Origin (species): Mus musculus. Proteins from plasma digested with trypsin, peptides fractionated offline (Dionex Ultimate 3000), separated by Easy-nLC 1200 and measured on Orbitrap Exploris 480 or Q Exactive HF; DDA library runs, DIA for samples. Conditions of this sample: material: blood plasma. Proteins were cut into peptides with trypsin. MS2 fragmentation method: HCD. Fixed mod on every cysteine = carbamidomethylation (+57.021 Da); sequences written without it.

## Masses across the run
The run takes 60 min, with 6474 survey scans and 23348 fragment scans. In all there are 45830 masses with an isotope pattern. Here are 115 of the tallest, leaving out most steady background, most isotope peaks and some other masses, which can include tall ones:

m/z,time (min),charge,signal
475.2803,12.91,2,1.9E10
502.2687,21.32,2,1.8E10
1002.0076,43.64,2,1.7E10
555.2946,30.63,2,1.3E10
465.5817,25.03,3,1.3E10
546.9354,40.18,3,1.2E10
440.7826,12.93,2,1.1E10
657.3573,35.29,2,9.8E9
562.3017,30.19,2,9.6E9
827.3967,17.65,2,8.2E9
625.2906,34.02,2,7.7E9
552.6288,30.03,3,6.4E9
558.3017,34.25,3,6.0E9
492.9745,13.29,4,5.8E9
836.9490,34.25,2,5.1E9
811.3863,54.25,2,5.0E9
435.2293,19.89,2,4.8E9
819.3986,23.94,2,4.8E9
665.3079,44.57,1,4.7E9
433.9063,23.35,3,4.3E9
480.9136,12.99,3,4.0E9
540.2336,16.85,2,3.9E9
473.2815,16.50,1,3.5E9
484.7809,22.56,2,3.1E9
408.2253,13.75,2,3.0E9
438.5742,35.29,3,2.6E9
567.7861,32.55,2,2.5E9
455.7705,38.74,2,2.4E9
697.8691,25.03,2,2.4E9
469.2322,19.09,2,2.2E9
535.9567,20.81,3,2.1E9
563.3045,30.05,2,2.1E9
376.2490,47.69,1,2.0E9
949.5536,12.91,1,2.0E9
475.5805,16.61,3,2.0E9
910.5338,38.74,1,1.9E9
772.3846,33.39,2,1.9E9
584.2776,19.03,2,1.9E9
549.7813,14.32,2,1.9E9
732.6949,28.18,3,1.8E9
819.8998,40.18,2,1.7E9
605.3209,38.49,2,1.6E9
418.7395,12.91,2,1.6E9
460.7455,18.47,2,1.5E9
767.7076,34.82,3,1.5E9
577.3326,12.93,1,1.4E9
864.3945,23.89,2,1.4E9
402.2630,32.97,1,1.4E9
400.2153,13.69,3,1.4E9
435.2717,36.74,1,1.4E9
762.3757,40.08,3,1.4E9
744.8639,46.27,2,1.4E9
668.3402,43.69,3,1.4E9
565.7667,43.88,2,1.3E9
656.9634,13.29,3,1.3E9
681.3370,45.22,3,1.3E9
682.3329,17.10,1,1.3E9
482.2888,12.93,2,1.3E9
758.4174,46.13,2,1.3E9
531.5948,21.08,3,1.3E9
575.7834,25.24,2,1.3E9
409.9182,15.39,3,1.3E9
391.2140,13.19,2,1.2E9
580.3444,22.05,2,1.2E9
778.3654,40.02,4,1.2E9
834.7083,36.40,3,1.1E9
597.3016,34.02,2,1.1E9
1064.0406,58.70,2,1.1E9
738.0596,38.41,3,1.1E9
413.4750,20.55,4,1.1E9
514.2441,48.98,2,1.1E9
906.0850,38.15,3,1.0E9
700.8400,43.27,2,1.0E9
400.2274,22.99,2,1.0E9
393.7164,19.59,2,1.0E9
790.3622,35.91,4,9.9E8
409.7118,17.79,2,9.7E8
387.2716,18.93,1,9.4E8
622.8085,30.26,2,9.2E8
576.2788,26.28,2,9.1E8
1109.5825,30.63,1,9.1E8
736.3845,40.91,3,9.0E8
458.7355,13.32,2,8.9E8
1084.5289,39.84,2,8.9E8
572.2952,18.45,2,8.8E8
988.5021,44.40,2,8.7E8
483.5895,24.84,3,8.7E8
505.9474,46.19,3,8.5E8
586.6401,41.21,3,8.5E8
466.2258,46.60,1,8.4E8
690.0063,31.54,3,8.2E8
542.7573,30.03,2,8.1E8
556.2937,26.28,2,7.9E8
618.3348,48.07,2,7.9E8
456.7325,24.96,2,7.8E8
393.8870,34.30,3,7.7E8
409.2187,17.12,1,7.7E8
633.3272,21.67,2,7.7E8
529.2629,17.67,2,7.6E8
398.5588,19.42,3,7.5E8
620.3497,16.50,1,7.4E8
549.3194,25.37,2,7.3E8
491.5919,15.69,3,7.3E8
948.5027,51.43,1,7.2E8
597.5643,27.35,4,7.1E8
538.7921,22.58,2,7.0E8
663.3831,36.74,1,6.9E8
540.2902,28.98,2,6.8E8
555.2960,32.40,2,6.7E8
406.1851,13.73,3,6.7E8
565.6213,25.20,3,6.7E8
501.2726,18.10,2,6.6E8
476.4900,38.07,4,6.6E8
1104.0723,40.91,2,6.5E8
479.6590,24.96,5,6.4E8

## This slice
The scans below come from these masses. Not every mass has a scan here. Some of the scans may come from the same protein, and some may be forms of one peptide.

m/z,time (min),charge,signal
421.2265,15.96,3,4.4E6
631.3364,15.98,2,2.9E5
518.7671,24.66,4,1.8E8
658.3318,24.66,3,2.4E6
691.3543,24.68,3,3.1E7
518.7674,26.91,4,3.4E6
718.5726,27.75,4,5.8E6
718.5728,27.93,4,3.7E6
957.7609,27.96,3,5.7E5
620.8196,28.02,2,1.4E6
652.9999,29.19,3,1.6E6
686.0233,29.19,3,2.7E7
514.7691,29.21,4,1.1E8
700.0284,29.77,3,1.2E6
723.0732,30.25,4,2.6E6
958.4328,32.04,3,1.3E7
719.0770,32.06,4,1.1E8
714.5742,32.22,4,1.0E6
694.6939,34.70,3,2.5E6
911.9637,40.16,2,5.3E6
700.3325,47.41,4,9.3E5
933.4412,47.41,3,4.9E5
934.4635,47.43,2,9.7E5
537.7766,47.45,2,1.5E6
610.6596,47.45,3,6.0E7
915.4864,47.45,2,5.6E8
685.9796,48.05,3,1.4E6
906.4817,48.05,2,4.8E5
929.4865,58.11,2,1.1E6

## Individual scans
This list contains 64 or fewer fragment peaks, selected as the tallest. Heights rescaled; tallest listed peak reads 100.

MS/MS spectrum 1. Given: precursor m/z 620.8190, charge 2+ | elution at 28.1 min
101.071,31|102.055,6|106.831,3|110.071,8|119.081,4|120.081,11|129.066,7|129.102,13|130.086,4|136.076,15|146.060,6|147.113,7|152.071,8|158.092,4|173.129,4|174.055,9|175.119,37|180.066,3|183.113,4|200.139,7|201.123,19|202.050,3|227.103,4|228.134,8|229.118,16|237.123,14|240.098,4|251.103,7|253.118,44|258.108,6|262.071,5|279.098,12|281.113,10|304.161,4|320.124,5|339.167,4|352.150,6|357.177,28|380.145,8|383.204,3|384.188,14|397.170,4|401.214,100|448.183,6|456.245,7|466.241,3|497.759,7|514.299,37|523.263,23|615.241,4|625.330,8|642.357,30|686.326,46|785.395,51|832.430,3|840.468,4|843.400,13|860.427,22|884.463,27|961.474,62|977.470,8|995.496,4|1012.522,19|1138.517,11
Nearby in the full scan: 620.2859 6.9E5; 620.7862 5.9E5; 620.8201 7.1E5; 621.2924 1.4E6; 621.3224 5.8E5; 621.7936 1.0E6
Sequence: VEQVVYGGFSR
Reliability: 0.99
Source protein: Glucosaminyl (N-acetyl) transferase 2 (I blood group) (Gcnt2, Q7TPQ8)
Peak labels: immonium Q at 101.071 | immonium E at 102.055 | immonium F at 120.081 | immonium Y at 136.076 | y1-NH3 at 158.092 | y1 at 175.119 | internal-QV-CO at 200.139 | a2 at 201.123 | internal-QV at 228.134 | b2 at 229.118 | internal-EQ-H2O at 240.098 | internal-EQ at 258.108 | b3-H2O at 339.167 | b3 at 357.177 | b4 at 456.245 | y4 at 466.241 | y9-H2O 2+ at 497.759 | y5 at 523.263 | y6 at 686.326 | y7 at 785.395 | y8 at 884.463 | b9-H2O at 961.474 | y9-NH3 at 995.496 | y9 at 1012.522

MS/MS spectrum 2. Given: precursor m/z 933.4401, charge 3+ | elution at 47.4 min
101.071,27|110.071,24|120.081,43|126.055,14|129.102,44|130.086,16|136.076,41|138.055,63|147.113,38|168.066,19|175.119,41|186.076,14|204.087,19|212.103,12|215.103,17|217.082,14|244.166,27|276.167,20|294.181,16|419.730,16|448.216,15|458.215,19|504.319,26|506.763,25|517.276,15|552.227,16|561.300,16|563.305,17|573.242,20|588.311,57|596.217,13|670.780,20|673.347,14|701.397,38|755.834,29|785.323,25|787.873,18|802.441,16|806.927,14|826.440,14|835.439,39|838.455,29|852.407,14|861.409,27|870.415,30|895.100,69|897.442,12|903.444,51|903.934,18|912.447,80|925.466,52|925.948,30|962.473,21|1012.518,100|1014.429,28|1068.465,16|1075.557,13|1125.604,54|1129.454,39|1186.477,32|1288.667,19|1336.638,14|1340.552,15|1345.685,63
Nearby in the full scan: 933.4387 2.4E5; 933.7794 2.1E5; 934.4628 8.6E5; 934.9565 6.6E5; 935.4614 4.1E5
Sequence: N[Deamidated]WRDPDQTDGPGLGYLSSHIANVER
Reliability: 0.95
Source protein: Gelsolin (Gsn, P13020)
Peak labels: immonium Q at 101.071 | immonium H at 110.071 | immonium Y at 136.076 | y1 at 175.119 | internal-GPG at 212.103 | internal-TD at 217.082 | y7 2+ at 419.730 | b3 at 458.215 | y9 2+ at 506.763 | y4 at 517.276 | y10 2+ at 563.305 | b4 at 573.242 | y5 at 588.311 | b12 2+ at 670.780 | y12 2+ at 673.347 | y6 at 701.397 | b14 2+ at 755.834 | b6 at 785.323 | y15 2+ at 806.927 | y16-H2O 2+ at 826.440 | y16 2+ at 835.439 | y7 at 838.455 | y24 3+ at 895.100 | y9 at 1012.518 | b8 at 1014.429 | y10 at 1125.604 | b9 at 1129.454 | b10 at 1186.477 | y11 at 1288.667 | b12 at 1340.552 | y12 at 1345.685

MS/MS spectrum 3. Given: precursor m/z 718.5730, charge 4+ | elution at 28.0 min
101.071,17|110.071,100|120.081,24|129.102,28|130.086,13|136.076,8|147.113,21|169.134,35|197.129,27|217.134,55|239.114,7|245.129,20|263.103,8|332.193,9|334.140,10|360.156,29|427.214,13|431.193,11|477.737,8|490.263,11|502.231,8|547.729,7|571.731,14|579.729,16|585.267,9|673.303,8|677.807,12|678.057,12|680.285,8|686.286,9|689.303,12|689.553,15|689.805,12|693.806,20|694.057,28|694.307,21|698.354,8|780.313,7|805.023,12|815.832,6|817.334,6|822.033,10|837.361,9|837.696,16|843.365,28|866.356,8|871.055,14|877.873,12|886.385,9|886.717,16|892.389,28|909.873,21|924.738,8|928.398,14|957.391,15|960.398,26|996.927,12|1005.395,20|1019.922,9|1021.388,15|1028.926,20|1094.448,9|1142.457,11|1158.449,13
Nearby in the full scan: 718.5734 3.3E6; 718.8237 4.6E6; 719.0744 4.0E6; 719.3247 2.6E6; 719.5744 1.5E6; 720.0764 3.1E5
Sequence: VPFDAATLHTSTAM[Oxidation]AAQHGMDD[Dehydrated]DGTGQK
Reliability: 0.25
Could also be: VPFDAATLHTSTAMAAQHGM[Oxidation]DD[Dehydrated]DGTGQK, probability 0.20; VPFDAATLHTSTAMAAQHGM[Oxidation]D[Dehydrated]DDGTGQK, probability 0.20; VPFDAATLHTSTAMAAQHGM[Oxidation]DDD[Dehydrated]GTGQK, probability 0.20
Source protein: Gelsolin (Gsn, P13020)
Peak labels for the first candidate: immonium Q at 101.071 | immonium H at 110.071 | immonium F at 120.081 | y1-H2O at 129.102 | y1-NH3 at 130.086 | y1 at 147.113 | a2 at 169.134 | b2 at 197.129 | internal-PF-CO at 217.134 | internal-HT at 239.114 | internal-PF at 245.129 | internal-FD at 263.103 | y3 at 332.193 | internal-FDA at 334.140 | internal-PFD at 360.156 | internal-PFDA at 431.193 | y5 at 490.263 | internal-PFDAA at 502.231 | y11 2+ at 571.731 | y20 3+ at 686.286 | y27 4+ at 693.806 | y27 4+ isotope at 694.057 | y27 4+ 2nd isotope at 694.307 | y15 2+ at 780.313 | y24 3+ at 805.023 | y16 2+ at 815.832 | y8 at 817.334 | y25 3+ at 843.365 | y17 2+ at 866.356 | y18-CH4SO 2+ at 877.873 | y26 3+ at 892.389 | y18 2+ at 909.873 | y27 3+ at 924.738 | y19-CH4SO 2+ at 928.398 | y19 2+ at 960.398 | y20-CH4SO 2+ at 996.927 | y10 at 1005.395 | y20-H2O 2+ at 1019.922 | y20 2+ at 1028.926 | y11 at 1142.457

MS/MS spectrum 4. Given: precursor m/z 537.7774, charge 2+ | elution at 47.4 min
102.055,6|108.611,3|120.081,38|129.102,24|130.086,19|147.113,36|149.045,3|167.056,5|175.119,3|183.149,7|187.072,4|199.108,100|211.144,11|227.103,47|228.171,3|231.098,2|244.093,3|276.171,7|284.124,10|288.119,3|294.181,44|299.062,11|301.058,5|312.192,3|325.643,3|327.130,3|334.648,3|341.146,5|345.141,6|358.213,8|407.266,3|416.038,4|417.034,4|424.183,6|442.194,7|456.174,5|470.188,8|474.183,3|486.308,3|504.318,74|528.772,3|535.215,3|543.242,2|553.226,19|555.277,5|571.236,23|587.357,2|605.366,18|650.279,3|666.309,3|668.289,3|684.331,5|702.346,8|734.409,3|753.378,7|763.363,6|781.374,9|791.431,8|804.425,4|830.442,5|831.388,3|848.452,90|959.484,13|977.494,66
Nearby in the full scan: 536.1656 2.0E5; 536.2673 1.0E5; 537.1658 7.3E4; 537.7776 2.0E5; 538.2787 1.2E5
Sequence: PEGGETPLFK
Reliability: 0.99
Source protein: Gelsolin (Gsn, P13020) (or a close relative)
Peak labels: immonium E at 102.055 | immonium F at 120.081 | y1-H2O at 129.102 | y1-NH3 at 130.086 | y1 at 147.113 | internal-PL-CO at 183.149 | internal-EG at 187.072 | a2 at 199.108 | internal-PL at 211.144 | b2 at 227.103 | internal-ET at 231.098 | internal-EGG at 244.093 | y2-H2O at 276.171 | b3 at 284.124 | internal-GET at 288.119 | y2 at 294.181 | internal-TPL at 312.192 | b4 at 341.146 | internal-GGET at 345.141 | internal-PLF at 358.213 | y3 at 407.266 | a5 at 442.194 | b5 at 470.188 | y4-H2O at 486.308 | y4 at 504.318 | p-H2O 2+ at 528.772 | a6 at 543.242 | b6-H2O at 553.226 | b6 at 571.236 | y5-H2O at 587.357 | y5 at 605.366 | b7-H2O at 650.279 | b7 at 668.289 | y6 at 734.409 | a8 at 753.378 | b8-H2O at 763.363 | b8 at 781.374 | y7 at 791.431 | y8-H2O at 830.442 | y8 at 848.452 | y9-H2O at 959.484 | y9 at 977.494

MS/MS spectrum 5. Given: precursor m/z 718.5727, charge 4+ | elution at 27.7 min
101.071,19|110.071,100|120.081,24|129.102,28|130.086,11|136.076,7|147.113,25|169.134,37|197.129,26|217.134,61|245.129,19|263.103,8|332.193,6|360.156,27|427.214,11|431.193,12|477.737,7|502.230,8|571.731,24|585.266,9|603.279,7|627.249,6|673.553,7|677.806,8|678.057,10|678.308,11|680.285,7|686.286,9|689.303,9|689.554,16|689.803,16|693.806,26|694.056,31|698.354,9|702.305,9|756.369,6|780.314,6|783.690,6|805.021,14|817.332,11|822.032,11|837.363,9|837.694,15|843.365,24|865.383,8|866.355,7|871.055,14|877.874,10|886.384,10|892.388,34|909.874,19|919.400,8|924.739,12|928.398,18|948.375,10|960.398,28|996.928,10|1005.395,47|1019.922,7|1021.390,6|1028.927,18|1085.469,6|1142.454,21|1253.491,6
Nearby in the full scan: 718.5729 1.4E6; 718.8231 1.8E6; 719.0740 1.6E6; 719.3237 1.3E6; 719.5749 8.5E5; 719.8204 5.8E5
Sequence: VPFDAATLHTSTAM[Oxidation]AAQHGMDDD[Dehydrated]GTGQK
Reliability: 0.35
Could also be: VPFDAATLHTSTAM[Oxidation]AAQHGMDD[Dehydrated]DGTGQK, probability 0.35; VPFDAATLHTSTAM[Oxidation]AAQHGMDDDGT[Dehydrated]GQK, probability 0.15; VPFDAATLHTSTAM[Oxidation]AAQHGMD[Dehydrated]DDGTGQK, probability 0.05
Source protein: Gelsolin (Gsn, P13020)
Peak labels for the first candidate: immonium Q at 101.071 | immonium H at 110.071 | immonium F at 120.081 | y1-H2O at 129.102 | y1-NH3 at 130.086 | y1 at 147.113 | a2 at 169.134 | b2 at 197.129 | internal-PF-CO at 217.134 | internal-PF at 245.129 | internal-FD at 263.103 | y3 at 332.193 | internal-PFD at 360.156 | internal-PFDA at 431.193 | internal-PFDAA at 502.230 | y11 2+ at 571.731 | internal-PFDAAT at 603.279 | y12-NH3 2+ at 627.249 | y20 3+ at 686.286 | y27 4+ at 693.806 | y27 4+ isotope at 694.056 | y7 at 702.305 | y15 2+ at 780.314 | y24 3+ at 805.021 | y8 at 817.332 | y25 3+ at 843.365 | y17 2+ at 866.355 | y18-CH4SO 2+ at 877.874 | y26 3+ at 892.388 | y18 2+ at 909.874 | y27 3+ at 924.739 | y19-CH4SO 2+ at 928.398 | y9 at 948.375 | y19 2+ at 960.398 | y20-CH4SO 2+ at 996.928 | y10 at 1005.395 | y20-H2O 2+ at 1019.922 | y20 2+ at 1028.927 | y11 at 1142.454 | y12-NH3 at 1253.491

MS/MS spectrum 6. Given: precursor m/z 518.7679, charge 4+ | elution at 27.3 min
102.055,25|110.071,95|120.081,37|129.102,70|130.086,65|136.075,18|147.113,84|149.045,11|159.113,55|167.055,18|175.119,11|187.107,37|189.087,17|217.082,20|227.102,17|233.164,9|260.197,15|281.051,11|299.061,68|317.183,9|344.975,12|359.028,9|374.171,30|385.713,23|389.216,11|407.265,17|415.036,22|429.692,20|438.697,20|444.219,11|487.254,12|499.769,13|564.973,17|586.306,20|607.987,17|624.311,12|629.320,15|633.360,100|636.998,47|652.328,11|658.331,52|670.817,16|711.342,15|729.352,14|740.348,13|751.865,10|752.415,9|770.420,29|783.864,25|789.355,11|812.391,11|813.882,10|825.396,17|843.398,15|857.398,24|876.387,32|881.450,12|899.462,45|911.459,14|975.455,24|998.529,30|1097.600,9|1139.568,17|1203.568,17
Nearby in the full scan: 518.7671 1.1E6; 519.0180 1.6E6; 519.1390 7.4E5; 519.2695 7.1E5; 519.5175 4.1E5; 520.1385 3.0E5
Sequence: VSEARPSTM[Oxidation]VVEHPEFLK
Reliability: 0.99
Source protein: Gelsolin (Gsn, P13020)
Peak labels: immonium E at 102.055 | immonium H at 110.071 | immonium F at 120.081 | y1-H2O at 129.102 | y1-NH3 at 130.086 | y1 at 147.113 | a2 at 159.113 | b2 at 187.107 | internal-ST at 189.087 | internal-SE at 217.082 | internal-PE at 227.102 | y2 at 260.197 | y5 2+ at 317.183 | internal-PEF at 374.171 | y6 2+ at 385.713 | y3 at 407.265 | internal-SEAR at 444.219 | internal-PEFL at 487.254 | y8 2+ at 499.769 | y15 3+ at 586.306 | y16 3+ at 629.320 | y5 at 633.360 | y17 3+ at 658.331 | b13-H2O 2+ at 711.342 | y6-H2O at 752.415 | y6 at 770.420 | y7-H2O at 881.450 | y7 at 899.462 | b9-CH4SO at 911.459 | b9 at 975.455 | y8 at 998.529 | y9 at 1097.600

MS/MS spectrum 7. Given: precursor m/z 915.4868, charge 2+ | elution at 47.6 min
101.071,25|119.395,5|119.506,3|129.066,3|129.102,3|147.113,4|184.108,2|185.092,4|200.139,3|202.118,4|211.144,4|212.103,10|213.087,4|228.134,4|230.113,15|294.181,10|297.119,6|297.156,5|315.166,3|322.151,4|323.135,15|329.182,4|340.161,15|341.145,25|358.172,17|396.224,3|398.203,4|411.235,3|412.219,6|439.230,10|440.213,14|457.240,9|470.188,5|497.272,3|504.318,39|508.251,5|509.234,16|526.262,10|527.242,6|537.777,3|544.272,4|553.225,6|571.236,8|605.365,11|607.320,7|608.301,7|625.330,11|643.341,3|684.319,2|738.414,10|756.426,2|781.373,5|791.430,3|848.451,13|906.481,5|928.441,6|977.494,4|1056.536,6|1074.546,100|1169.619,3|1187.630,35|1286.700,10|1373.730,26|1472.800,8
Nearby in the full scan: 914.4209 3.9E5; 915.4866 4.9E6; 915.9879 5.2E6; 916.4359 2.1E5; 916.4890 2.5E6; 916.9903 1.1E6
Against scan 4, this peptide measures about 755.42 Da heavier. The two peak together, so the shorter may have broken off the longer in the ion source. Shared peaks include that scan's y1, y2, y4, y5, y7, y8 and y9.
Sequence: QTQVSVLPEGGETPLFK
Reliability: 0.99
Source protein: Gelsolin (Gsn, P13020)
Peak labels: a1 at 101.071 | y1-H2O at 129.102 | y1 at 147.113 | internal-QV-CO at 200.139 | a2 at 202.118 | internal-LP at 211.144 | b2-H2O at 212.103 | b2-NH3 at 213.087 | internal-QV at 228.134 | b2 at 230.113 | y2 at 294.181 | internal-QVS-H2O at 297.156 | internal-QVS at 315.166 | internal-TQV at 329.182 | b3-H2O at 340.161 | b3-NH3 at 341.145 | b3 at 358.172 | b4-H2O at 439.230 | b4-NH3 at 440.213 | b4 at 457.240 | internal-PEGGE at 470.188 | y4 at 504.318 | b5-H2O at 526.262 | b5-NH3 at 527.242 | y10 2+ at 537.777 | b5 at 544.272 | internal-PEGGET at 571.236 | y5 at 605.365 | b6-H2O at 625.330 | b6 at 643.341 | b7-H2O at 738.414 | b7 at 756.426 | y7 at 791.430 | y8 at 848.451 | p-H2O 2+ at 906.481 | y9 at 977.494 | y10-H2O at 1056.536 | y10 at 1074.546 | y11-H2O at 1169.619 | y11 at 1187.630 | y12 at 1286.700 | y13 at 1373.730 | y14 at 1472.800

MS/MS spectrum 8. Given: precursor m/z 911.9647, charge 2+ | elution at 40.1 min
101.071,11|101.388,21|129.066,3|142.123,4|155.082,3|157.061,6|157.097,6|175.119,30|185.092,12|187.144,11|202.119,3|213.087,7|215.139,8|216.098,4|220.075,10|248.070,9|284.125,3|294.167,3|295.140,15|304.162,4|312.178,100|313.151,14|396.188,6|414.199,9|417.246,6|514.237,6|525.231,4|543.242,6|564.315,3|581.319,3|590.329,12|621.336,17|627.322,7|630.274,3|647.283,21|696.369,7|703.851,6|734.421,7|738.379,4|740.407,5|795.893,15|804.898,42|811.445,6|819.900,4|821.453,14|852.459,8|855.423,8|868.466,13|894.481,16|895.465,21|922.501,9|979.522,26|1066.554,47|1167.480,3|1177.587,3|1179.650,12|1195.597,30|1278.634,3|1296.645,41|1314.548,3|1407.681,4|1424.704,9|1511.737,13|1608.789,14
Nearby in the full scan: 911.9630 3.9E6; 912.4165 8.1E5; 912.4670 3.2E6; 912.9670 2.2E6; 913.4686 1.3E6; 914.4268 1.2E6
Sequence: ITPSQTESGTSLGFLER
Reliability: 0.99
Source protein: Protein HEG homolog 1 (Heg1, E9Q7X6)
Peak labels: immonium Q at 101.071 | internal-PS-CO at 157.097 | y1 at 175.119 | internal-PS at 185.092 | a2 at 187.144 | b2 at 215.139 | internal-SQ at 216.098 | internal-PSQ-H2O at 295.140 | y2 at 304.162 | internal-PSQ at 313.151 | internal-TPSQ at 414.199 | y3 at 417.246 | internal-PSQTE at 543.242 | y4 at 564.315 | y5 at 621.336 | internal-PSQTES at 630.274 | y13-H2O 2+ at 703.851 | y6 at 734.421 | y15-H2O 2+ at 795.893 | y15 2+ at 804.898 | y7 at 821.453 | y16 2+ at 855.423 | y8 at 922.501 | y9 at 979.522 | y10 at 1066.554 | y11-H2O at 1177.587 | y11 at 1195.597 | y12-H2O at 1278.634 | y12 at 1296.645 | y13-NH3 at 1407.681 | y13 at 1424.704 | y14 at 1511.737 | y15 at 1608.789

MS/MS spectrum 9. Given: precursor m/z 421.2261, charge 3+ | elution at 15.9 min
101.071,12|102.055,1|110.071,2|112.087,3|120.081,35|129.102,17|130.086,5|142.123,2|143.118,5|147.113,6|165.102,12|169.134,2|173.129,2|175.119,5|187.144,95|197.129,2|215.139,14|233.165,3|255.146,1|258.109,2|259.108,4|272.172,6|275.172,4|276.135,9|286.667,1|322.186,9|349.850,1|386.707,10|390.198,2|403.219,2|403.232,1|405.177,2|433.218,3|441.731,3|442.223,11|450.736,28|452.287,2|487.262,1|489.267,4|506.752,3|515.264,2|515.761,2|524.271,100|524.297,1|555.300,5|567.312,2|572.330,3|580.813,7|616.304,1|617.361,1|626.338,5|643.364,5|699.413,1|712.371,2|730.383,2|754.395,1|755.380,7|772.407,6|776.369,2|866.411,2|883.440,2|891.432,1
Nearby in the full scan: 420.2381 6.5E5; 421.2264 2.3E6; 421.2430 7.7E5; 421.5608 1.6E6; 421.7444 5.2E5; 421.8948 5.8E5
Sequence: TLFQEAGSRPR
Reliability: 0.99
Source protein: Low-density lipoprotein receptor (Ldlr, P35951)
Peak labels: immonium Q at 101.071 | immonium E at 102.055 | immonium R-NH3 at 112.087 | immonium F at 120.081 | y1 at 175.119 | a2 at 187.144 | b2-H2O at 197.129 | b2 at 215.139 | y2-NH3 at 255.146 | internal-QE at 258.109 | y2 at 272.172 | internal-FQ at 276.135 | y5 2+ at 286.667 | y6 2+ at 322.186 | y9 3+ at 349.850 | y7 2+ at 386.707 | internal-FQE at 405.177 | y8-H2O 2+ at 441.731 | y8-NH3 2+ at 442.223 | y8 2+ at 450.736 | y9-H2O 2+ at 515.264 | y9-NH3 2+ at 515.761 | y9 2+ at 524.271 | y5-NH3 at 555.300 | y5 at 572.330 | y10 2+ at 580.813 | y6-NH3 at 626.338 | y6 at 643.364 | y7-H2O at 754.395 | y7-NH3 at 755.380 | y7 at 772.407 | y8-NH3 at 883.440

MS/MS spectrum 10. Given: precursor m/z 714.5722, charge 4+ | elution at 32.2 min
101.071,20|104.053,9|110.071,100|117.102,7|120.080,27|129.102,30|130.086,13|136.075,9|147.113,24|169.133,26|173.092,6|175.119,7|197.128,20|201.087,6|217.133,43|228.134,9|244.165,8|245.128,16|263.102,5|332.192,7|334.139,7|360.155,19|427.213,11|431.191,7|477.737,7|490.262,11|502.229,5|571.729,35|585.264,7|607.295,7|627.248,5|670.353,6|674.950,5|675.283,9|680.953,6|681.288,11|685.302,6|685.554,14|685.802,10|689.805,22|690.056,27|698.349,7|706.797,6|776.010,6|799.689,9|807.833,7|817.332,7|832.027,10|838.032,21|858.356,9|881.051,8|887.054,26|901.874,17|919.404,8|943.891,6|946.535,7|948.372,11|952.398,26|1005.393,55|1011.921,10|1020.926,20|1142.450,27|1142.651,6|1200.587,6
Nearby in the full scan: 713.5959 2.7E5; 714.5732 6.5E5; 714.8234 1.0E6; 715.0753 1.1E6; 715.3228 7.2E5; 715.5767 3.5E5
Sequence: VPFDAATLHTSTAMAAQHGMDD[Dehydrated]DGTGQK
Reliability: 0.30
Could also be: VPFDAATLHTSTAMAAQHGMD[Dehydrated]DDGTGQK, probability 0.30; VPFDAATLHTSTAMAAQHGMDDD[Dehydrated]GTGQK, probability 0.30
Source protein: Gelsolin (Gsn, P13020)
Peak labels for the first candidate: immonium Q at 101.071 | immonium M at 104.053 | immonium H at 110.071 | immonium F at 120.080 | y1-H2O at 129.102 | y1-NH3 at 130.086 | y1 at 147.113 | a2 at 169.133 | internal-AT at 173.092 | b2 at 197.128 | internal-PF-CO at 217.133 | internal-PF at 245.128 | internal-FD at 263.102 | y3 at 332.192 | internal-FDA at 334.139 | internal-PFD at 360.155 | internal-PFDA at 431.191 | y5 at 490.262 | internal-PFDAA at 502.229 | y11 2+ at 571.729 | y12-NH3 2+ at 627.248 | y20 3+ at 680.953 | y20 3+ isotope at 681.288 | y27 4+ at 689.805 | y27 4+ isotope at 690.056 | y14 2+ at 706.797 | y23 3+ at 776.010 | y24 3+ at 799.689 | y16 2+ at 807.833 | y8 at 817.332 | y25 3+ at 838.032 | y17 2+ at 858.356 | y26 3+ at 887.054 | y18 2+ at 901.874 | y27 3+ at 919.404 | y19-NH3 2+ at 943.891 | y9 at 948.372 | y19 2+ at 952.398 | y10 at 1005.393 | y20-H2O 2+ at 1011.921 | y20 2+ at 1020.926 | y11 at 1142.450

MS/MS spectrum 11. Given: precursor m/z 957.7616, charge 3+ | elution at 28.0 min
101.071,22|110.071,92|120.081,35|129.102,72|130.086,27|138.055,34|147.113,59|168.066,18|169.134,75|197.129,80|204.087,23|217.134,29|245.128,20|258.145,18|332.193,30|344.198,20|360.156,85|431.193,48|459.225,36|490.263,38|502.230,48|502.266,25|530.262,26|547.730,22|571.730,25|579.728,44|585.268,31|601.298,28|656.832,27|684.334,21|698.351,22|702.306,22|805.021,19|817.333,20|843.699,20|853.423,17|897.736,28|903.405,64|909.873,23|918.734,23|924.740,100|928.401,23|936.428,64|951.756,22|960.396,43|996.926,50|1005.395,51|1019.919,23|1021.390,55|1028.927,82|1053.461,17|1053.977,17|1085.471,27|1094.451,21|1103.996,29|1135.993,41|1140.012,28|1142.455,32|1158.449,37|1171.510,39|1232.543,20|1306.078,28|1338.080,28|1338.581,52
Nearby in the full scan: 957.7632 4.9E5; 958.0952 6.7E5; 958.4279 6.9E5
Sequence: VPFDAATLHTSTAM[Oxidation]AAQHGMDDD[Dehydrated]GTGQK
Reliability: 0.35
Could also be: VPFDAATLHTSTAMAAQHGM[Oxidation]DDD[Dehydrated]GTGQK, probability 0.20; VPFDAATLHTSTAMAAQHGM[Oxidation]DD[Dehydrated]DGTGQK, probability 0.20
Source protein: Gelsolin (Gsn, P13020)
Peak labels for the first candidate: immonium Q at 101.071 | immonium H at 110.071 | immonium F at 120.081 | y1-H2O at 129.102 | y1-NH3 at 130.086 | y1 at 147.113 | a2 at 169.134 | b2 at 197.129 | internal-PF-CO at 217.134 | internal-PF at 245.128 | y2-NH3 at 258.145 | y3 at 332.193 | b3 at 344.198 | internal-PFD at 360.156 | internal-PFDA at 431.193 | b4 at 459.225 | y5 at 490.263 | internal-PFDAA at 502.230 | a5 at 502.266 | b5 at 530.262 | y11 2+ at 571.730 | b6 at 601.298 | b13 2+ at 656.832 | b7-H2O at 684.334 | y7 at 702.306 | y8 at 817.333 | y18 2+ at 909.873 | y27 3+ at 924.740 | y19-CH4SO 2+ at 928.401 | p-CH4SO 3+ at 936.428 | p-H2O 3+ at 951.756 | y19 2+ at 960.396 | y20-CH4SO 2+ at 996.926 | y10 at 1005.395 | y20-H2O 2+ at 1019.919 | y20 2+ at 1028.927 | y22-CH4SO 2+ at 1103.996 | y22 2+ at 1135.993 | y11 at 1142.455 | y23 2+ at 1171.510 | y26-CH4SO 2+ at 1306.078 | y26 2+ at 1338.080 | y26 2+ isotope at 1338.581

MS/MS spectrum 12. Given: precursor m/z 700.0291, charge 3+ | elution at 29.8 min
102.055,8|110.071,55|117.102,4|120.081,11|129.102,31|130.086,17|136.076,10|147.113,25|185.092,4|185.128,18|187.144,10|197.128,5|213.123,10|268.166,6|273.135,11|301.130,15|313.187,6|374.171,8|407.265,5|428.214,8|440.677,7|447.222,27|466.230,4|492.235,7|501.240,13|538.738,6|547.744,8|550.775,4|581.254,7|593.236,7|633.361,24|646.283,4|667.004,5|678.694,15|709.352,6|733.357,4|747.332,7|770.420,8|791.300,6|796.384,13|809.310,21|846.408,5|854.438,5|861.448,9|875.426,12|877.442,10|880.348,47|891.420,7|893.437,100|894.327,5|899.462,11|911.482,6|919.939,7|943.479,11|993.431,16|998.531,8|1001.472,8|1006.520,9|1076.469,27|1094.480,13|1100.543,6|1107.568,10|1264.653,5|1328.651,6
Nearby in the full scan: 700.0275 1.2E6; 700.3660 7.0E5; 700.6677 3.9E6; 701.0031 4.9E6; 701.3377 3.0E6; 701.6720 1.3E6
Relative to scan 6, the neutral mass is about 26.02 Da heavier. Recurring here: that scan's y1, y3, y5, y6, y7 and y8. Shifted by that mass: that scan's b2 to 213.123, b9 to 1001.472.
Sequence: [Delta:H(2)C(2)]-VSEARPSTM[Oxidation]VVEHPEFLK
Reliability: 0.65
Source protein: Gelsolin (Gsn, P13020), if the peptide is right
Peak labels: immonium E at 102.055 | immonium H at 110.071 | immonium F at 120.081 | y1-H2O at 129.102 | y1-NH3 at 130.086 | y1 at 147.113 | a2 at 185.128 | b2 at 213.123 | internal-PEF at 374.171 | y3 at 407.265 | b9-H2O 2+ at 492.235 | b9 2+ at 501.240 | b10 2+ at 550.775 | y5 at 633.361 | p-CH4SO 3+ at 678.694 | b13 2+ at 733.357 | y6 at 770.420 | b15 2+ at 846.408 | b8 at 854.438 | y7 at 899.462 | y16-CH4SO 2+ at 911.482 | b16 2+ at 919.939 | y16 2+ at 943.479 | y8 at 998.531 | b9 at 1001.472 | b10 at 1100.543 | b12-CH4SO at 1264.653 | b12 at 1328.651

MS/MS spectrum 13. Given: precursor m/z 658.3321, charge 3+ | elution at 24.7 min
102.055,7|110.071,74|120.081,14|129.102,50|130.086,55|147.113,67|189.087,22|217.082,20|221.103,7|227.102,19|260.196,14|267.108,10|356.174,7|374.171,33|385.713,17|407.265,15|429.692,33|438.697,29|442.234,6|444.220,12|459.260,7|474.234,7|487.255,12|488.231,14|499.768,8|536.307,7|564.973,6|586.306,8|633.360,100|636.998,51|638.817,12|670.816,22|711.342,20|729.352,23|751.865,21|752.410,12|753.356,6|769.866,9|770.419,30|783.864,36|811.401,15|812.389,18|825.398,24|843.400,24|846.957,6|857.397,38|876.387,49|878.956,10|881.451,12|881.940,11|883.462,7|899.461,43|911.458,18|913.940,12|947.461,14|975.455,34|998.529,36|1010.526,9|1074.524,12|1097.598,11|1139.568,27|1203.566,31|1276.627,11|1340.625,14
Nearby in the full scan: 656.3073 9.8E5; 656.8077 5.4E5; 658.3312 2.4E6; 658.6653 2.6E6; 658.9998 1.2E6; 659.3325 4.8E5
Against scan 6, the neutral mass is about 99.07 Da lighter. The peaks in common include that scan's y5, y6, y6 2+, y7, y8, y8 2+, y9 and y15 3+. Shifted by that mass: scan 6's b9 to 876.387 (b8 here).
Sequence: SEARPSTM[Oxidation]VVEHPEFLK
Reliability: 0.99
Source protein: Gelsolin (Gsn, P13020)
Peak labels: immonium E at 102.055 | immonium H at 110.071 | immonium F at 120.081 | y1-H2O at 129.102 | y1-NH3 at 130.086 | y1 at 147.113 | a2 at 189.087 | b2 at 217.082 | internal-PE at 227.102 | y2 at 260.196 | internal-EH at 267.108 | b7-H2O 2+ at 356.174 | internal-PEF at 374.171 | y6 2+ at 385.713 | y3 at 407.265 | b8-H2O 2+ at 429.692 | b8 2+ at 438.697 | b4 at 444.220 | internal-PEFL at 487.255 | b9 2+ at 488.231 | y8 2+ at 499.768 | y4 at 536.307 | y15 3+ at 586.306 | y5 at 633.360 | p-CH4SO 3+ at 636.998 | b12 2+ at 670.816 | b7-H2O at 711.342 | b7 at 729.352 | y6-H2O at 752.410 | y6 at 770.419 | b14 2+ at 783.864 | b8-CH4SO at 812.389 | y15-CH4SO 2+ at 846.957 | b15 2+ at 857.397 | b8 at 876.387 | y15 2+ at 878.956 | y7-H2O at 881.451 | y7 at 899.461 | b9-CH4SO at 911.458 | b16 2+ at 913.940 | a9 at 947.461 | b9 at 975.455 | y8 at 998.529 | b10-CH4SO at 1010.526 | b10 at 1074.524 | y9 at 1097.598 | b11-CH4SO at 1139.568 | b11 at 1203.566 | b12-CH4SO at 1276.627 | b12 at 1340.625

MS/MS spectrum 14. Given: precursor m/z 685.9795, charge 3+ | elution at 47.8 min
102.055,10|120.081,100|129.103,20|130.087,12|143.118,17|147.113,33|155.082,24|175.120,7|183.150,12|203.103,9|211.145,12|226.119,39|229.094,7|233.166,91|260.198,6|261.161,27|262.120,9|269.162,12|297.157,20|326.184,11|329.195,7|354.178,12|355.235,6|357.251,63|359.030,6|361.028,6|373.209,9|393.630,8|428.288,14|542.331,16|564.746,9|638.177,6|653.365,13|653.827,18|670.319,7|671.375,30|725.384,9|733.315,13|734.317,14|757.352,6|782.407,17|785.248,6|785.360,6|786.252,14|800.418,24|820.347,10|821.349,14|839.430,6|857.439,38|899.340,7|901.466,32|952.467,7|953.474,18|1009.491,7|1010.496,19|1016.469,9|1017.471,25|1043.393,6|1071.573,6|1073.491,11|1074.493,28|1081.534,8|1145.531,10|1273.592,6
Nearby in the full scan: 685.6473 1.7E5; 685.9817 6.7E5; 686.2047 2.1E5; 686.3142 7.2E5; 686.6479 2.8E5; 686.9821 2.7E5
Sequence: unidentified

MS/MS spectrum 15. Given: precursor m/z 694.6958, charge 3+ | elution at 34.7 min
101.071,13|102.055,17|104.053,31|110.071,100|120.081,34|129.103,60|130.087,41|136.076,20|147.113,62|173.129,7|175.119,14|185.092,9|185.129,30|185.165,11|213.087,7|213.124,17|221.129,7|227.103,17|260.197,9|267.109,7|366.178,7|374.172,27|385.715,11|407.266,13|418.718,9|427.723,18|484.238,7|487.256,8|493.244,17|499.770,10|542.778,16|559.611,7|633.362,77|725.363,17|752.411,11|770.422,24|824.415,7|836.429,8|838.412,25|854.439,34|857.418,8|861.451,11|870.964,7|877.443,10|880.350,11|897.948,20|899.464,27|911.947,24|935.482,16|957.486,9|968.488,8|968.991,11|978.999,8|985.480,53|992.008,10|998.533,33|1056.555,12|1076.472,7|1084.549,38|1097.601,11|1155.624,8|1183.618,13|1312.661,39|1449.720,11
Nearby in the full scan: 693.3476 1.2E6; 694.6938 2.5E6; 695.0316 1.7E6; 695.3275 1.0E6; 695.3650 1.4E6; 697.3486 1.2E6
Against scan 6, this peptide measures about 10.02 Da heavier. Shared peaks include that scan's y3, y5, y6, y6 2+, y7, y8, y8 2+ and y9. Moved by the same mass: scan 6's b9 to 985.480.
Sequence: [Delta:H(2)C(2)]-VSEARPSTMVVEHPEFLK
Reliability: 0.65
Source protein: Gelsolin (Gsn, P13020), if the peptide is right
Peak labels: immonium E at 102.055 | immonium M at 104.053 | immonium H at 110.071 | immonium F at 120.081 | y1-H2O at 129.103 | y1-NH3 at 130.087 | y1 at 147.113 | internal-PS at 185.092 | a2 at 185.129 | b2 at 213.124 | internal-PE at 227.103 | y2 at 260.197 | internal-EH at 267.109 | internal-VEH at 366.178 | internal-PEF at 374.172 | y6 2+ at 385.715 | y3 at 407.266 | b8-H2O 2+ at 418.718 | b8 2+ at 427.723 | b9-H2O 2+ at 484.238 | internal-PEFL at 487.256 | b9 2+ at 493.244 | y8 2+ at 499.770 | b10 2+ at 542.778 | y5 at 633.362 | b13 2+ at 725.363 | y6-H2O at 752.411 | y6 at 770.422 | b8-H2O at 836.429 | b15 2+ at 838.412 | b8 at 854.439 | y15 2+ at 870.964 | y7 at 899.464 | b16 2+ at 911.947 | y16 2+ at 935.482 | a9 at 957.486 | b17 2+ at 968.488 | b17 2+ isotope at 968.991 | y17 2+ at 978.999 | b9 at 985.480 | y8 at 998.533 | a10 at 1056.555 | b10 at 1084.549 | y9 at 1097.601 | a11 at 1155.624 | b11 at 1183.618 | b12 at 1312.661 | b13 at 1449.720

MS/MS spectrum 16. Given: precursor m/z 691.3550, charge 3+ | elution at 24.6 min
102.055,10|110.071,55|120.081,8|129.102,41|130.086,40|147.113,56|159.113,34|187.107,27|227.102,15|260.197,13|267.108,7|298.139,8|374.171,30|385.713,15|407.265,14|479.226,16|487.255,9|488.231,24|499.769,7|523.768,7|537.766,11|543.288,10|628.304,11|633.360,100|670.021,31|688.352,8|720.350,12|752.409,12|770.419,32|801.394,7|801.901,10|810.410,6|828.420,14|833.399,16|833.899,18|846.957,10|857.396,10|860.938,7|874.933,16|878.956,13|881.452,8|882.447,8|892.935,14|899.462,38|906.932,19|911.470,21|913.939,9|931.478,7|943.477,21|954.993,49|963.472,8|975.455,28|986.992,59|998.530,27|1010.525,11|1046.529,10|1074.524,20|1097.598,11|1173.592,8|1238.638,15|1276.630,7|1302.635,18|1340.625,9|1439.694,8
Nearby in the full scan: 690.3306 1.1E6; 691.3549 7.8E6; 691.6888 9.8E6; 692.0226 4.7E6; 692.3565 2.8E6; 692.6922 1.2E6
The same neutral mass as scan 6, in a different charge state, but 3 min earlier. The peaks in common include that scan's y3, y5, y6, y6 2+, y7, y8, y8 2+ and y9.
Sequence: VSEARPSTM[Oxidation]VVEHPEFLK
Reliability: 0.99
Source protein: Gelsolin (Gsn, P13020)
Peak labels: immonium E at 102.055 | immonium H at 110.071 | immonium F at 120.081 | y1-H2O at 129.102 | y1-NH3 at 130.086 | y1 at 147.113 | a2 at 159.113 | b2 at 187.107 | internal-PE at 227.102 | y2 at 260.197 | internal-EH at 267.108 | b3-H2O at 298.139 | internal-PEF at 374.171 | y6 2+ at 385.713 | y3 at 407.265 | b9-H2O 2+ at 479.226 | internal-PEFL at 487.255 | b9 2+ at 488.231 | y8 2+ at 499.769 | b10 2+ at 537.766 | b5 at 543.288 | y5 at 633.360 | p-CH4SO 3+ at 670.021 | b13 2+ at 720.350 | y6-H2O at 752.409 | y6 at 770.419 | b8-H2O at 810.410 | b8 at 828.420 | b15 2+ at 833.399 | b15 2+ isotope at 833.899 | y15-CH4SO 2+ at 846.957 | y15 2+ at 878.956 | y7-H2O at 881.452 | y7 at 899.462 | b16 2+ at 906.932 | y16 2+ at 943.477 | y17-CH4SO 2+ at 954.993 | b17 2+ at 963.472 | b9 at 975.455 | y17 2+ at 986.992 | y8 at 998.530 | b10-CH4SO at 1010.525 | a10 at 1046.529 | b10 at 1074.524 | y9 at 1097.598 | b11 at 1173.592 | b12-CH4SO at 1238.638 | b12 at 1302.635 | b13 at 1439.694

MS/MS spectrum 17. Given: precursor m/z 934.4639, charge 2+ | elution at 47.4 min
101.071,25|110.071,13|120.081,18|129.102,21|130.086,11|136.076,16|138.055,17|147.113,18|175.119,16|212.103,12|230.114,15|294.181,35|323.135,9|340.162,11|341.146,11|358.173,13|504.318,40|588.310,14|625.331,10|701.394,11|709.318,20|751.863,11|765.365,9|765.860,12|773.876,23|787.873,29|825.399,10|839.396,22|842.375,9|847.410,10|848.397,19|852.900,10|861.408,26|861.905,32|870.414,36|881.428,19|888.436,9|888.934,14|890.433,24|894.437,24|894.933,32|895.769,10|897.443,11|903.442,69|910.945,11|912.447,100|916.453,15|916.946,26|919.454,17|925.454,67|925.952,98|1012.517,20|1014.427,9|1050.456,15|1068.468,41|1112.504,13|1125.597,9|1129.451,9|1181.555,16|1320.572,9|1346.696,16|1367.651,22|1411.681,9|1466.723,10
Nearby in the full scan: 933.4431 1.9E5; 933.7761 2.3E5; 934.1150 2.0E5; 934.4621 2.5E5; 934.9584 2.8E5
Sequence: QTQVSVLPEGGETPLFK with a potassium ion in place of a proton (+37.956 Da) (unlocalised)
Reliability: 0.40
Source protein: Gelsolin (Gsn, P13020), if the peptide is right
Peak labels: a1 at 101.071 | immonium F at 120.081 | y1-H2O at 129.102 | y1-NH3 at 130.086 | y1 at 147.113 | b2-H2O at 212.103 | b2 at 230.114 | y2 at 294.181 | b3-H2O at 340.162 | b3-NH3 at 341.146 | b3 at 358.173 | y4 at 504.318 | b6-H2O at 625.331 | p-H2O 2+ at 925.454 | p-NH3 2+ at 925.952 | y10 at 1112.504 | y13 at 1411.681

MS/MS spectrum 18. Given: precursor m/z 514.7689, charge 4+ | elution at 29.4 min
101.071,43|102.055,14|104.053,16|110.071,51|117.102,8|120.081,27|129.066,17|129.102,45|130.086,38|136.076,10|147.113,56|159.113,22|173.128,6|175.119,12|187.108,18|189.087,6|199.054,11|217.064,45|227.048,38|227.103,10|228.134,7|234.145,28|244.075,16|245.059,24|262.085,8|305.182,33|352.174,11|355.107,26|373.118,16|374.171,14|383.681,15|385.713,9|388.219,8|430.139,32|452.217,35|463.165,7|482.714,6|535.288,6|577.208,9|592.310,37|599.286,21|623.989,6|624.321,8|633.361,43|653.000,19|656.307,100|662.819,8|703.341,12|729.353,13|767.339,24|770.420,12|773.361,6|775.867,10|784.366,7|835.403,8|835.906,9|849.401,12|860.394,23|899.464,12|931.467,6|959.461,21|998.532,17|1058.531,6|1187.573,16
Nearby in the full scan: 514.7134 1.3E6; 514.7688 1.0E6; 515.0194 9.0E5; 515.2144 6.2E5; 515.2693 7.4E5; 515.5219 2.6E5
Against scan 6, the neutral mass is about 16.00 Da lighter. The peaks in common include that scan's b2, y1, y5, y6, y6 2+, y7 and y8. Shifted by that mass, divided by the ion's charge: scan 6's b9 to 959.461, y16 3+ to 623.989, y17 3+ to 653.000.
Sequence: VSEARPSTMVVEHPEFLK
Reliability: 0.90
Source protein: Gelsolin (Gsn, P13020)
Peak labels: immonium E at 102.055 | immonium M at 104.053 | immonium H at 110.071 | immonium F at 120.081 | y1-H2O at 129.102 | y1-NH3 at 130.086 | y1 at 147.113 | a2 at 159.113 | b2 at 187.108 | internal-PEF at 374.171 | y6 2+ at 385.713 | y16 3+ at 623.989 | y16 3+ isotope at 624.321 | y5 at 633.361 | y17 3+ at 653.000 | y6 at 770.420 | y7 at 899.464 | a9 at 931.467 | b9 at 959.461 | y8 at 998.532 | b10 at 1058.531

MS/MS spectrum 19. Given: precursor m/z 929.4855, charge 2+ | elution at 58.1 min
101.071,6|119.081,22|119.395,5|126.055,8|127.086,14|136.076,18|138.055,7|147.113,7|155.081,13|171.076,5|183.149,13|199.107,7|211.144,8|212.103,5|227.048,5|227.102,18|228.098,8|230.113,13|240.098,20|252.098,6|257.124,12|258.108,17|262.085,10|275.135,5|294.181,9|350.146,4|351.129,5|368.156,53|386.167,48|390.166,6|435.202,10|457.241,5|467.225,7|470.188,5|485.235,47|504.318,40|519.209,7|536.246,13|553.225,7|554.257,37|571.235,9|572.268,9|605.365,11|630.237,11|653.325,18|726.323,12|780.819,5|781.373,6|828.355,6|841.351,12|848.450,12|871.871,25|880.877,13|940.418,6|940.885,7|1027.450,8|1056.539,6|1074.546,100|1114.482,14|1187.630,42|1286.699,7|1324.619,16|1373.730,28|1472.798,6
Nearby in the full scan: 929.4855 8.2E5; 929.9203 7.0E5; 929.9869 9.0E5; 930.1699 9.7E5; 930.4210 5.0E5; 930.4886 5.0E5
Compared with scan 7, the neutral mass is about 28.00 Da heavier. Recurring here: scan 7's y4, y5, y8, y10, y11, y12, y13 and y14. Shifted by that mass: scan 7's b2 to 258.108, b3 to 386.167, b4 to 485.235, b5 to 572.268.
Sequence: [Formyl]-QTQVSVLPEGGETPLFK
Reliability: 0.90
Source protein: Gelsolin (Gsn, P13020)
Peak labels: immonium Q at 101.071 | y1 at 147.113 | internal-LP-CO at 183.149 | internal-TP at 199.107 | internal-LP at 211.144 | internal-PE at 227.102 | a2 at 230.113 | b2-H2O at 240.098 | b2 at 258.108 | y2 at 294.181 | b3-H2O at 368.156 | b3 at 386.167 | a4 at 457.241 | b4-H2O at 467.225 | internal-PEGGE at 470.188 | b4 at 485.235 | y4 at 504.318 | b5-H2O at 554.257 | internal-PEGGET at 571.235 | b5 at 572.268 | y5 at 605.365 | b6-H2O at 653.325 | y8 at 848.450 | y10-H2O at 1056.539 | y10 at 1074.546 | y11 at 1187.630 | y12 at 1286.699 | y13 at 1373.730 | y14 at 1472.798

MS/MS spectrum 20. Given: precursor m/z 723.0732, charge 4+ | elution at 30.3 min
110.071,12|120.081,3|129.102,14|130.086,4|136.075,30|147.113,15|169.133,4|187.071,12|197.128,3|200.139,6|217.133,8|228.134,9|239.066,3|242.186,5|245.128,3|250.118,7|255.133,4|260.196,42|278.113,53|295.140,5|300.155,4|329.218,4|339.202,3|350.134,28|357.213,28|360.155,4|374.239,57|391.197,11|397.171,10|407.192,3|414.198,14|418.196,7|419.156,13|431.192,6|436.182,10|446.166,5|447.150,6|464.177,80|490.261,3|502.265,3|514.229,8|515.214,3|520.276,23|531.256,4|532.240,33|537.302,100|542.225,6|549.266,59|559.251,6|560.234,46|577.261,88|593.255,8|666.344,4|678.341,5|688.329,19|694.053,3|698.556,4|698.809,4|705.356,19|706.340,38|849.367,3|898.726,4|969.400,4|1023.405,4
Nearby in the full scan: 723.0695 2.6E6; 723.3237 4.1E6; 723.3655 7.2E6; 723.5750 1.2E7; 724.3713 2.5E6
Sequence: VPFDAATLHTSTAM[Oxidation]AAQHGMDDDGTGQK
Reliability: 0.30
Could also be: VPFDAATLHTSTAMAAQHGM[Oxidation]DDDGTGQK, probability 0.05
Source protein: Gelsolin (Gsn, P13020), if the peptide is right
Peak labels for the first candidate: immonium H at 110.071 | immonium F at 120.081 | y1-H2O at 129.102 | y1-NH3 at 130.086 | y1 at 147.113 | a2 at 169.133 | b2 at 197.128 | y5 at 490.261 | y25 3+ at 849.367 | y19 2+ at 969.400 | y10 at 1023.405

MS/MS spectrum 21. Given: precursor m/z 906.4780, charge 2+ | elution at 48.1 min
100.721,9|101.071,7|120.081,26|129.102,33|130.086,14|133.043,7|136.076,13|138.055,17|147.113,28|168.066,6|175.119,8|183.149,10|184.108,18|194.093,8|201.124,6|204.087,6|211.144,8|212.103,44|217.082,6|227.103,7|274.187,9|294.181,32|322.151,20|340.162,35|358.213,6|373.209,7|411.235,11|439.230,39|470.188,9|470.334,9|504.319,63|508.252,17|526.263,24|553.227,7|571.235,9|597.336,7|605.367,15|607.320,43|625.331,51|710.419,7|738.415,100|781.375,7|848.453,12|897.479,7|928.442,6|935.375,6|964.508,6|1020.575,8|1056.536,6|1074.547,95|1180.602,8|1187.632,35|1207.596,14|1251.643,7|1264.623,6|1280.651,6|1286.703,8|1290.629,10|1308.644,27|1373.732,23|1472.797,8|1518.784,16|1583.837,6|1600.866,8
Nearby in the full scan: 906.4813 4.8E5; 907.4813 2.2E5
Compared with scan 7, the neutral mass is about 18.02 Da lighter. Recurring here: that scan's y4, y5, y8, y10, y11, y12, y13 and y14. Moved by the same mass: that scan's b3 to 340.162, b4 to 439.230, b5 to 526.263, b6 to 625.331, b7 to 738.415.
Sequence: QT[Dehydrated]QVSVLPEGGETPLFK
Reliability: 0.75
Could also be: T[Dehydrated]QQVSVLPEGGETPLFK, probability 0.15
Source protein: Gelsolin (Gsn, P13020), if the peptide is right
Peak labels for the first candidate: a1 at 101.071 | immonium F at 120.081 | y1-H2O at 129.102 | y1-NH3 at 130.086 | y1 at 147.113 | internal-LP-CO at 183.149 | a2 at 184.108 | b2-H2O at 194.093 | internal-LP at 211.144 | b2 at 212.103 | internal-PE at 227.103 | y2 at 294.181 | b3-H2O at 322.151 | b3 at 340.162 | internal-PLF at 358.213 | a4 at 411.235 | b4 at 439.230 | internal-PEGGE at 470.188 | y4 at 504.319 | b5-H2O at 508.252 | b5 at 526.263 | internal-PEGGET at 571.235 | a6 at 597.336 | y5 at 605.367 | b6-H2O at 607.320 | b6 at 625.331 | a7 at 710.419 | b7 at 738.415 | y8 at 848.453 | p-H2O 2+ at 897.479 | b9 at 964.508 | y10-H2O at 1056.536 | y10 at 1074.547 | y11 at 1187.632 | b12 at 1207.596 | a13 at 1280.651 | y12 at 1286.703 | b13-H2O at 1290.629 | b13 at 1308.644 | y13 at 1373.732 | y14 at 1472.797 | b15 at 1518.784 | y15-NH3 at 1583.837 | y15 at 1600.866

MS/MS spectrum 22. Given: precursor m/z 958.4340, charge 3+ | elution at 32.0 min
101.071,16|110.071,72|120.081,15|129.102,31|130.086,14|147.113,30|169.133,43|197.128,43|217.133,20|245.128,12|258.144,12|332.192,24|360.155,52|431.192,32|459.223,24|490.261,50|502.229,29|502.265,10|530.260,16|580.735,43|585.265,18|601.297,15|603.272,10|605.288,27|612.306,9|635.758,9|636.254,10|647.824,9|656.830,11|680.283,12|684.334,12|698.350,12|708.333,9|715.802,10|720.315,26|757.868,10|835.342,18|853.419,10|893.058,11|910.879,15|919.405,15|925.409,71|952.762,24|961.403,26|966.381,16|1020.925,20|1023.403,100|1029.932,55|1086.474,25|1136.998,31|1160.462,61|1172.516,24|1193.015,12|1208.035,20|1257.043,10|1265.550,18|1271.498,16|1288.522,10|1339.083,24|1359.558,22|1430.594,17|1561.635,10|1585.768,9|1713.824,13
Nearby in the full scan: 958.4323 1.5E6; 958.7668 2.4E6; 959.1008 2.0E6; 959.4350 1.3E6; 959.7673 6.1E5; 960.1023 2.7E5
Sequence: VPFDAATLHTSTAMAAQHGMDDDGTGQK
Reliability: 0.99
Source protein: Gelsolin (Gsn, P13020)
Peak labels: immonium Q at 101.071 | immonium H at 110.071 | immonium F at 120.081 | y1-H2O at 129.102 | y1-NH3 at 130.086 | y1 at 147.113 | a2 at 169.133 | b2 at 197.128 | internal-PF-CO at 217.133 | internal-PF at 245.128 | y2-NH3 at 258.144 | y3 at 332.192 | internal-PFD at 360.155 | internal-PFDA at 431.192 | b4 at 459.223 | y5 at 490.261 | internal-PFDAA at 502.229 | a5 at 502.265 | b5 at 530.260 | y11 2+ at 580.735 | b6 at 601.297 | internal-PFDAAT at 603.272 | y6 at 605.288 | b12-H2O 2+ at 612.306 | y12-H2O 2+ at 635.758 | y12-NH3 2+ at 636.254 | b13-H2O 2+ at 647.824 | b13 2+ at 656.830 | y13 2+ at 680.283 | b7-H2O at 684.334 | y14 2+ at 715.802 | y7 at 720.315 | b15 2+ at 757.868 | y8 at 835.342 | y26 3+ at 893.058 | y18 2+ at 910.879 | y27 3+ at 925.409 | p-NH3 3+ at 952.762 | y19 2+ at 961.403 | y9 at 966.381 | y20-H2O 2+ at 1020.925 | y10 at 1023.403 | y20 2+ at 1029.932 | y21 2+ at 1086.474 | y22 2+ at 1136.998 | y11 at 1160.462 | y23 2+ at 1172.516 | y24 2+ at 1208.035 | y25-NH3 2+ at 1257.043 | y25 2+ at 1265.550 | y12-NH3 at 1271.498 | y12 at 1288.522 | y26 2+ at 1339.083 | y13 at 1359.558 | y14 at 1430.594 | y15 at 1561.635 | b16 at 1585.768 | b17 at 1713.824

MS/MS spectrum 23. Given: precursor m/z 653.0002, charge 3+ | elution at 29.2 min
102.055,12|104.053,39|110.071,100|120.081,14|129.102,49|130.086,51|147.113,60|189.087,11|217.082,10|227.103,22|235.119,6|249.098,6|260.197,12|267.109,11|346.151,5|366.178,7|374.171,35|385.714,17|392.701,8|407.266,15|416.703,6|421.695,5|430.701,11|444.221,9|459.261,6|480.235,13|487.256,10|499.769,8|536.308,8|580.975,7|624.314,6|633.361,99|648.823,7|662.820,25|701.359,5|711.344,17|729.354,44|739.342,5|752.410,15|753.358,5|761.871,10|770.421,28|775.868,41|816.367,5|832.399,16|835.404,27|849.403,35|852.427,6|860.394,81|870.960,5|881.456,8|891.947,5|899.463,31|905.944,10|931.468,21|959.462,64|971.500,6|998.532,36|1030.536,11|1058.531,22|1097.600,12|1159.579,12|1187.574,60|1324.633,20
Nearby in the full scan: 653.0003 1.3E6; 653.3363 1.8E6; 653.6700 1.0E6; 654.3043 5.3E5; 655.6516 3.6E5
Compared with scan 13, this peptide measures about 16.00 Da lighter. Shared peaks include scan 13's y4, y5, y6, y6 2+, y7, y8, y8 2+ and y9. Moved by the same mass, divided by the ion's charge: that scan's b8 to 860.394, b8 2+ to 430.701, b9 to 959.462, b9 2+ to 480.235, b10 to 1058.531.
Sequence: SEARPSTMVVEHPEFLK
Reliability: 0.99
Source protein: Gelsolin (Gsn, P13020)
Peak labels: immonium E at 102.055 | immonium M at 104.053 | immonium H at 110.071 | immonium F at 120.081 | y1-H2O at 129.102 | y1-NH3 at 130.086 | y1 at 147.113 | a2 at 189.087 | b2 at 217.082 | internal-PE at 227.103 | internal-HP at 235.119 | internal-EH-H2O at 249.098 | y2 at 260.197 | internal-EH at 267.109 | internal-VEH at 366.178 | internal-PEF at 374.171 | y6 2+ at 385.714 | y3 at 407.266 | b8-H2O 2+ at 421.695 | b8 2+ at 430.701 | b4 at 444.221 | b9 2+ at 480.235 | internal-PEFL at 487.256 | y8 2+ at 499.769 | y4 at 536.308 | y15 3+ at 580.975 | y5 at 633.361 | b12 2+ at 662.820 | a7 at 701.359 | b13 2+ at 711.344 | b7 at 729.354 | y6-H2O at 752.410 | y6 at 770.421 | b14 2+ at 775.868 | a8 at 832.399 | b15 2+ at 849.403 | b8 at 860.394 | y15 2+ at 870.960 | y7-H2O at 881.456 | y7 at 899.463 | b16 2+ at 905.944 | a9 at 931.468 | b9 at 959.462 | y8 at 998.532 | a10 at 1030.536 | b10 at 1058.531 | y9 at 1097.600 | a11 at 1159.579 | b11 at 1187.574 | b12 at 1324.633

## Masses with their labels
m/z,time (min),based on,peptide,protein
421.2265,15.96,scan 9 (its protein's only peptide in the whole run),TLFQEAGSRPR,Ldlr (rests on one peptide)
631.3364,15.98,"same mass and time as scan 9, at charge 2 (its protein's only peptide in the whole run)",TLFQEAGSRPR,Ldlr (rests on one peptide)
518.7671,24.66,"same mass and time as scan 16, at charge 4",VSEARPSTM[Oxidation]VVEHPEFLK,Gsn
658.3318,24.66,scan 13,SEARPSTM[Oxidation]VVEHPEFLK,Gsn
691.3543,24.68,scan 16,VSEARPSTM[Oxidation]VVEHPEFLK,Gsn
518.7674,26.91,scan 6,VSEARPSTM[Oxidation]VVEHPEFLK,Gsn
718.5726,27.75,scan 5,VPFDAATLHTSTAM[Oxidation]AAQHGMDDD[Dehydrated]GTGQK (site uncertain),Gsn
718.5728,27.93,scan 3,VPFDAATLHTSTAM[Oxidation]AAQHGMDD[Dehydrated]DGTGQK (site uncertain),Gsn
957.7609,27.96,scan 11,VPFDAATLHTSTAM[Oxidation]AAQHGMDDD[Dehydrated]GTGQK (site uncertain),Gsn
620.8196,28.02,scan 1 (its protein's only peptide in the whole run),VEQVVYGGFSR,Gcnt2 (rests on one peptide)
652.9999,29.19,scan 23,SEARPSTMVVEHPEFLK,Gsn
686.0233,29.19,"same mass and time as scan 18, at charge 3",VSEARPSTMVVEHPEFLK,Gsn
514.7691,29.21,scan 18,VSEARPSTMVVEHPEFLK,Gsn
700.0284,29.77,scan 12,[Delta:H(2)C(2)]-VSEARPSTM[Oxidation]VVEHPEFLK (uncertain),"Gsn, if the peptide is right"
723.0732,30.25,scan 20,VPFDAATLHTSTAM[Oxidation]AAQHGMDDDGTGQK (only a guess),"Gsn, if the peptide is right"
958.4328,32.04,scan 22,VPFDAATLHTSTAMAAQHGMDDDGTGQK,Gsn
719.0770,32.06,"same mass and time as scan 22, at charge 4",VPFDAATLHTSTAMAAQHGMDDDGTGQK,Gsn
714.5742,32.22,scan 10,VPFDAATLHTSTAMAAQHGMDD[Dehydrated]DGTGQK (site uncertain),Gsn
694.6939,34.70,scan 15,[Delta:H(2)C(2)]-VSEARPSTMVVEHPEFLK (uncertain),"Gsn, if the peptide is right"
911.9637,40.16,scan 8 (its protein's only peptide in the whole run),ITPSQTESGTSLGFLER,Heg1 (rests on one peptide)
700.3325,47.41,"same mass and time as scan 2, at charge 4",N[Deamidated]WRDPDQTDGPGLGYLSSHIANVER,Gsn
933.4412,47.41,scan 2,N[Deamidated]WRDPDQTDGPGLGYLSSHIANVER,Gsn
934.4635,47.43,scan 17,QTQVSVLPEGGETPLFK with a potassium ion in place of a proton (+37.956 Da); the site is not settled (only a guess),"Gsn, if the peptide is right"
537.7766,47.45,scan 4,PEGGETPLFK,Gsn (or a close relative)
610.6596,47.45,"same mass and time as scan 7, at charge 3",QTQVSVLPEGGETPLFK,Gsn
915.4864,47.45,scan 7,QTQVSVLPEGGETPLFK,Gsn
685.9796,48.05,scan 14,unknown,-
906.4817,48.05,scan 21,QT[Dehydrated]QVSVLPEGGETPLFK (uncertain),"Gsn, if the peptide is right"
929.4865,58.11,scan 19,[Formyl]-QTQVSVLPEGGETPLFK,Gsn

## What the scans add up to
- Scans 2, 3, 4, 5, 6, 7, 10, 11, 13, 16, 18, 19, 22 and 23: 6 peptides of Gelsolin (Gsn, P13020). These scans cover residues 42-59, 372-388 and 393-445 of its 780 residues. 1 of the peptides could also come from a close relative. Scans 12, 15, 17, 20 and 21 may belong here too.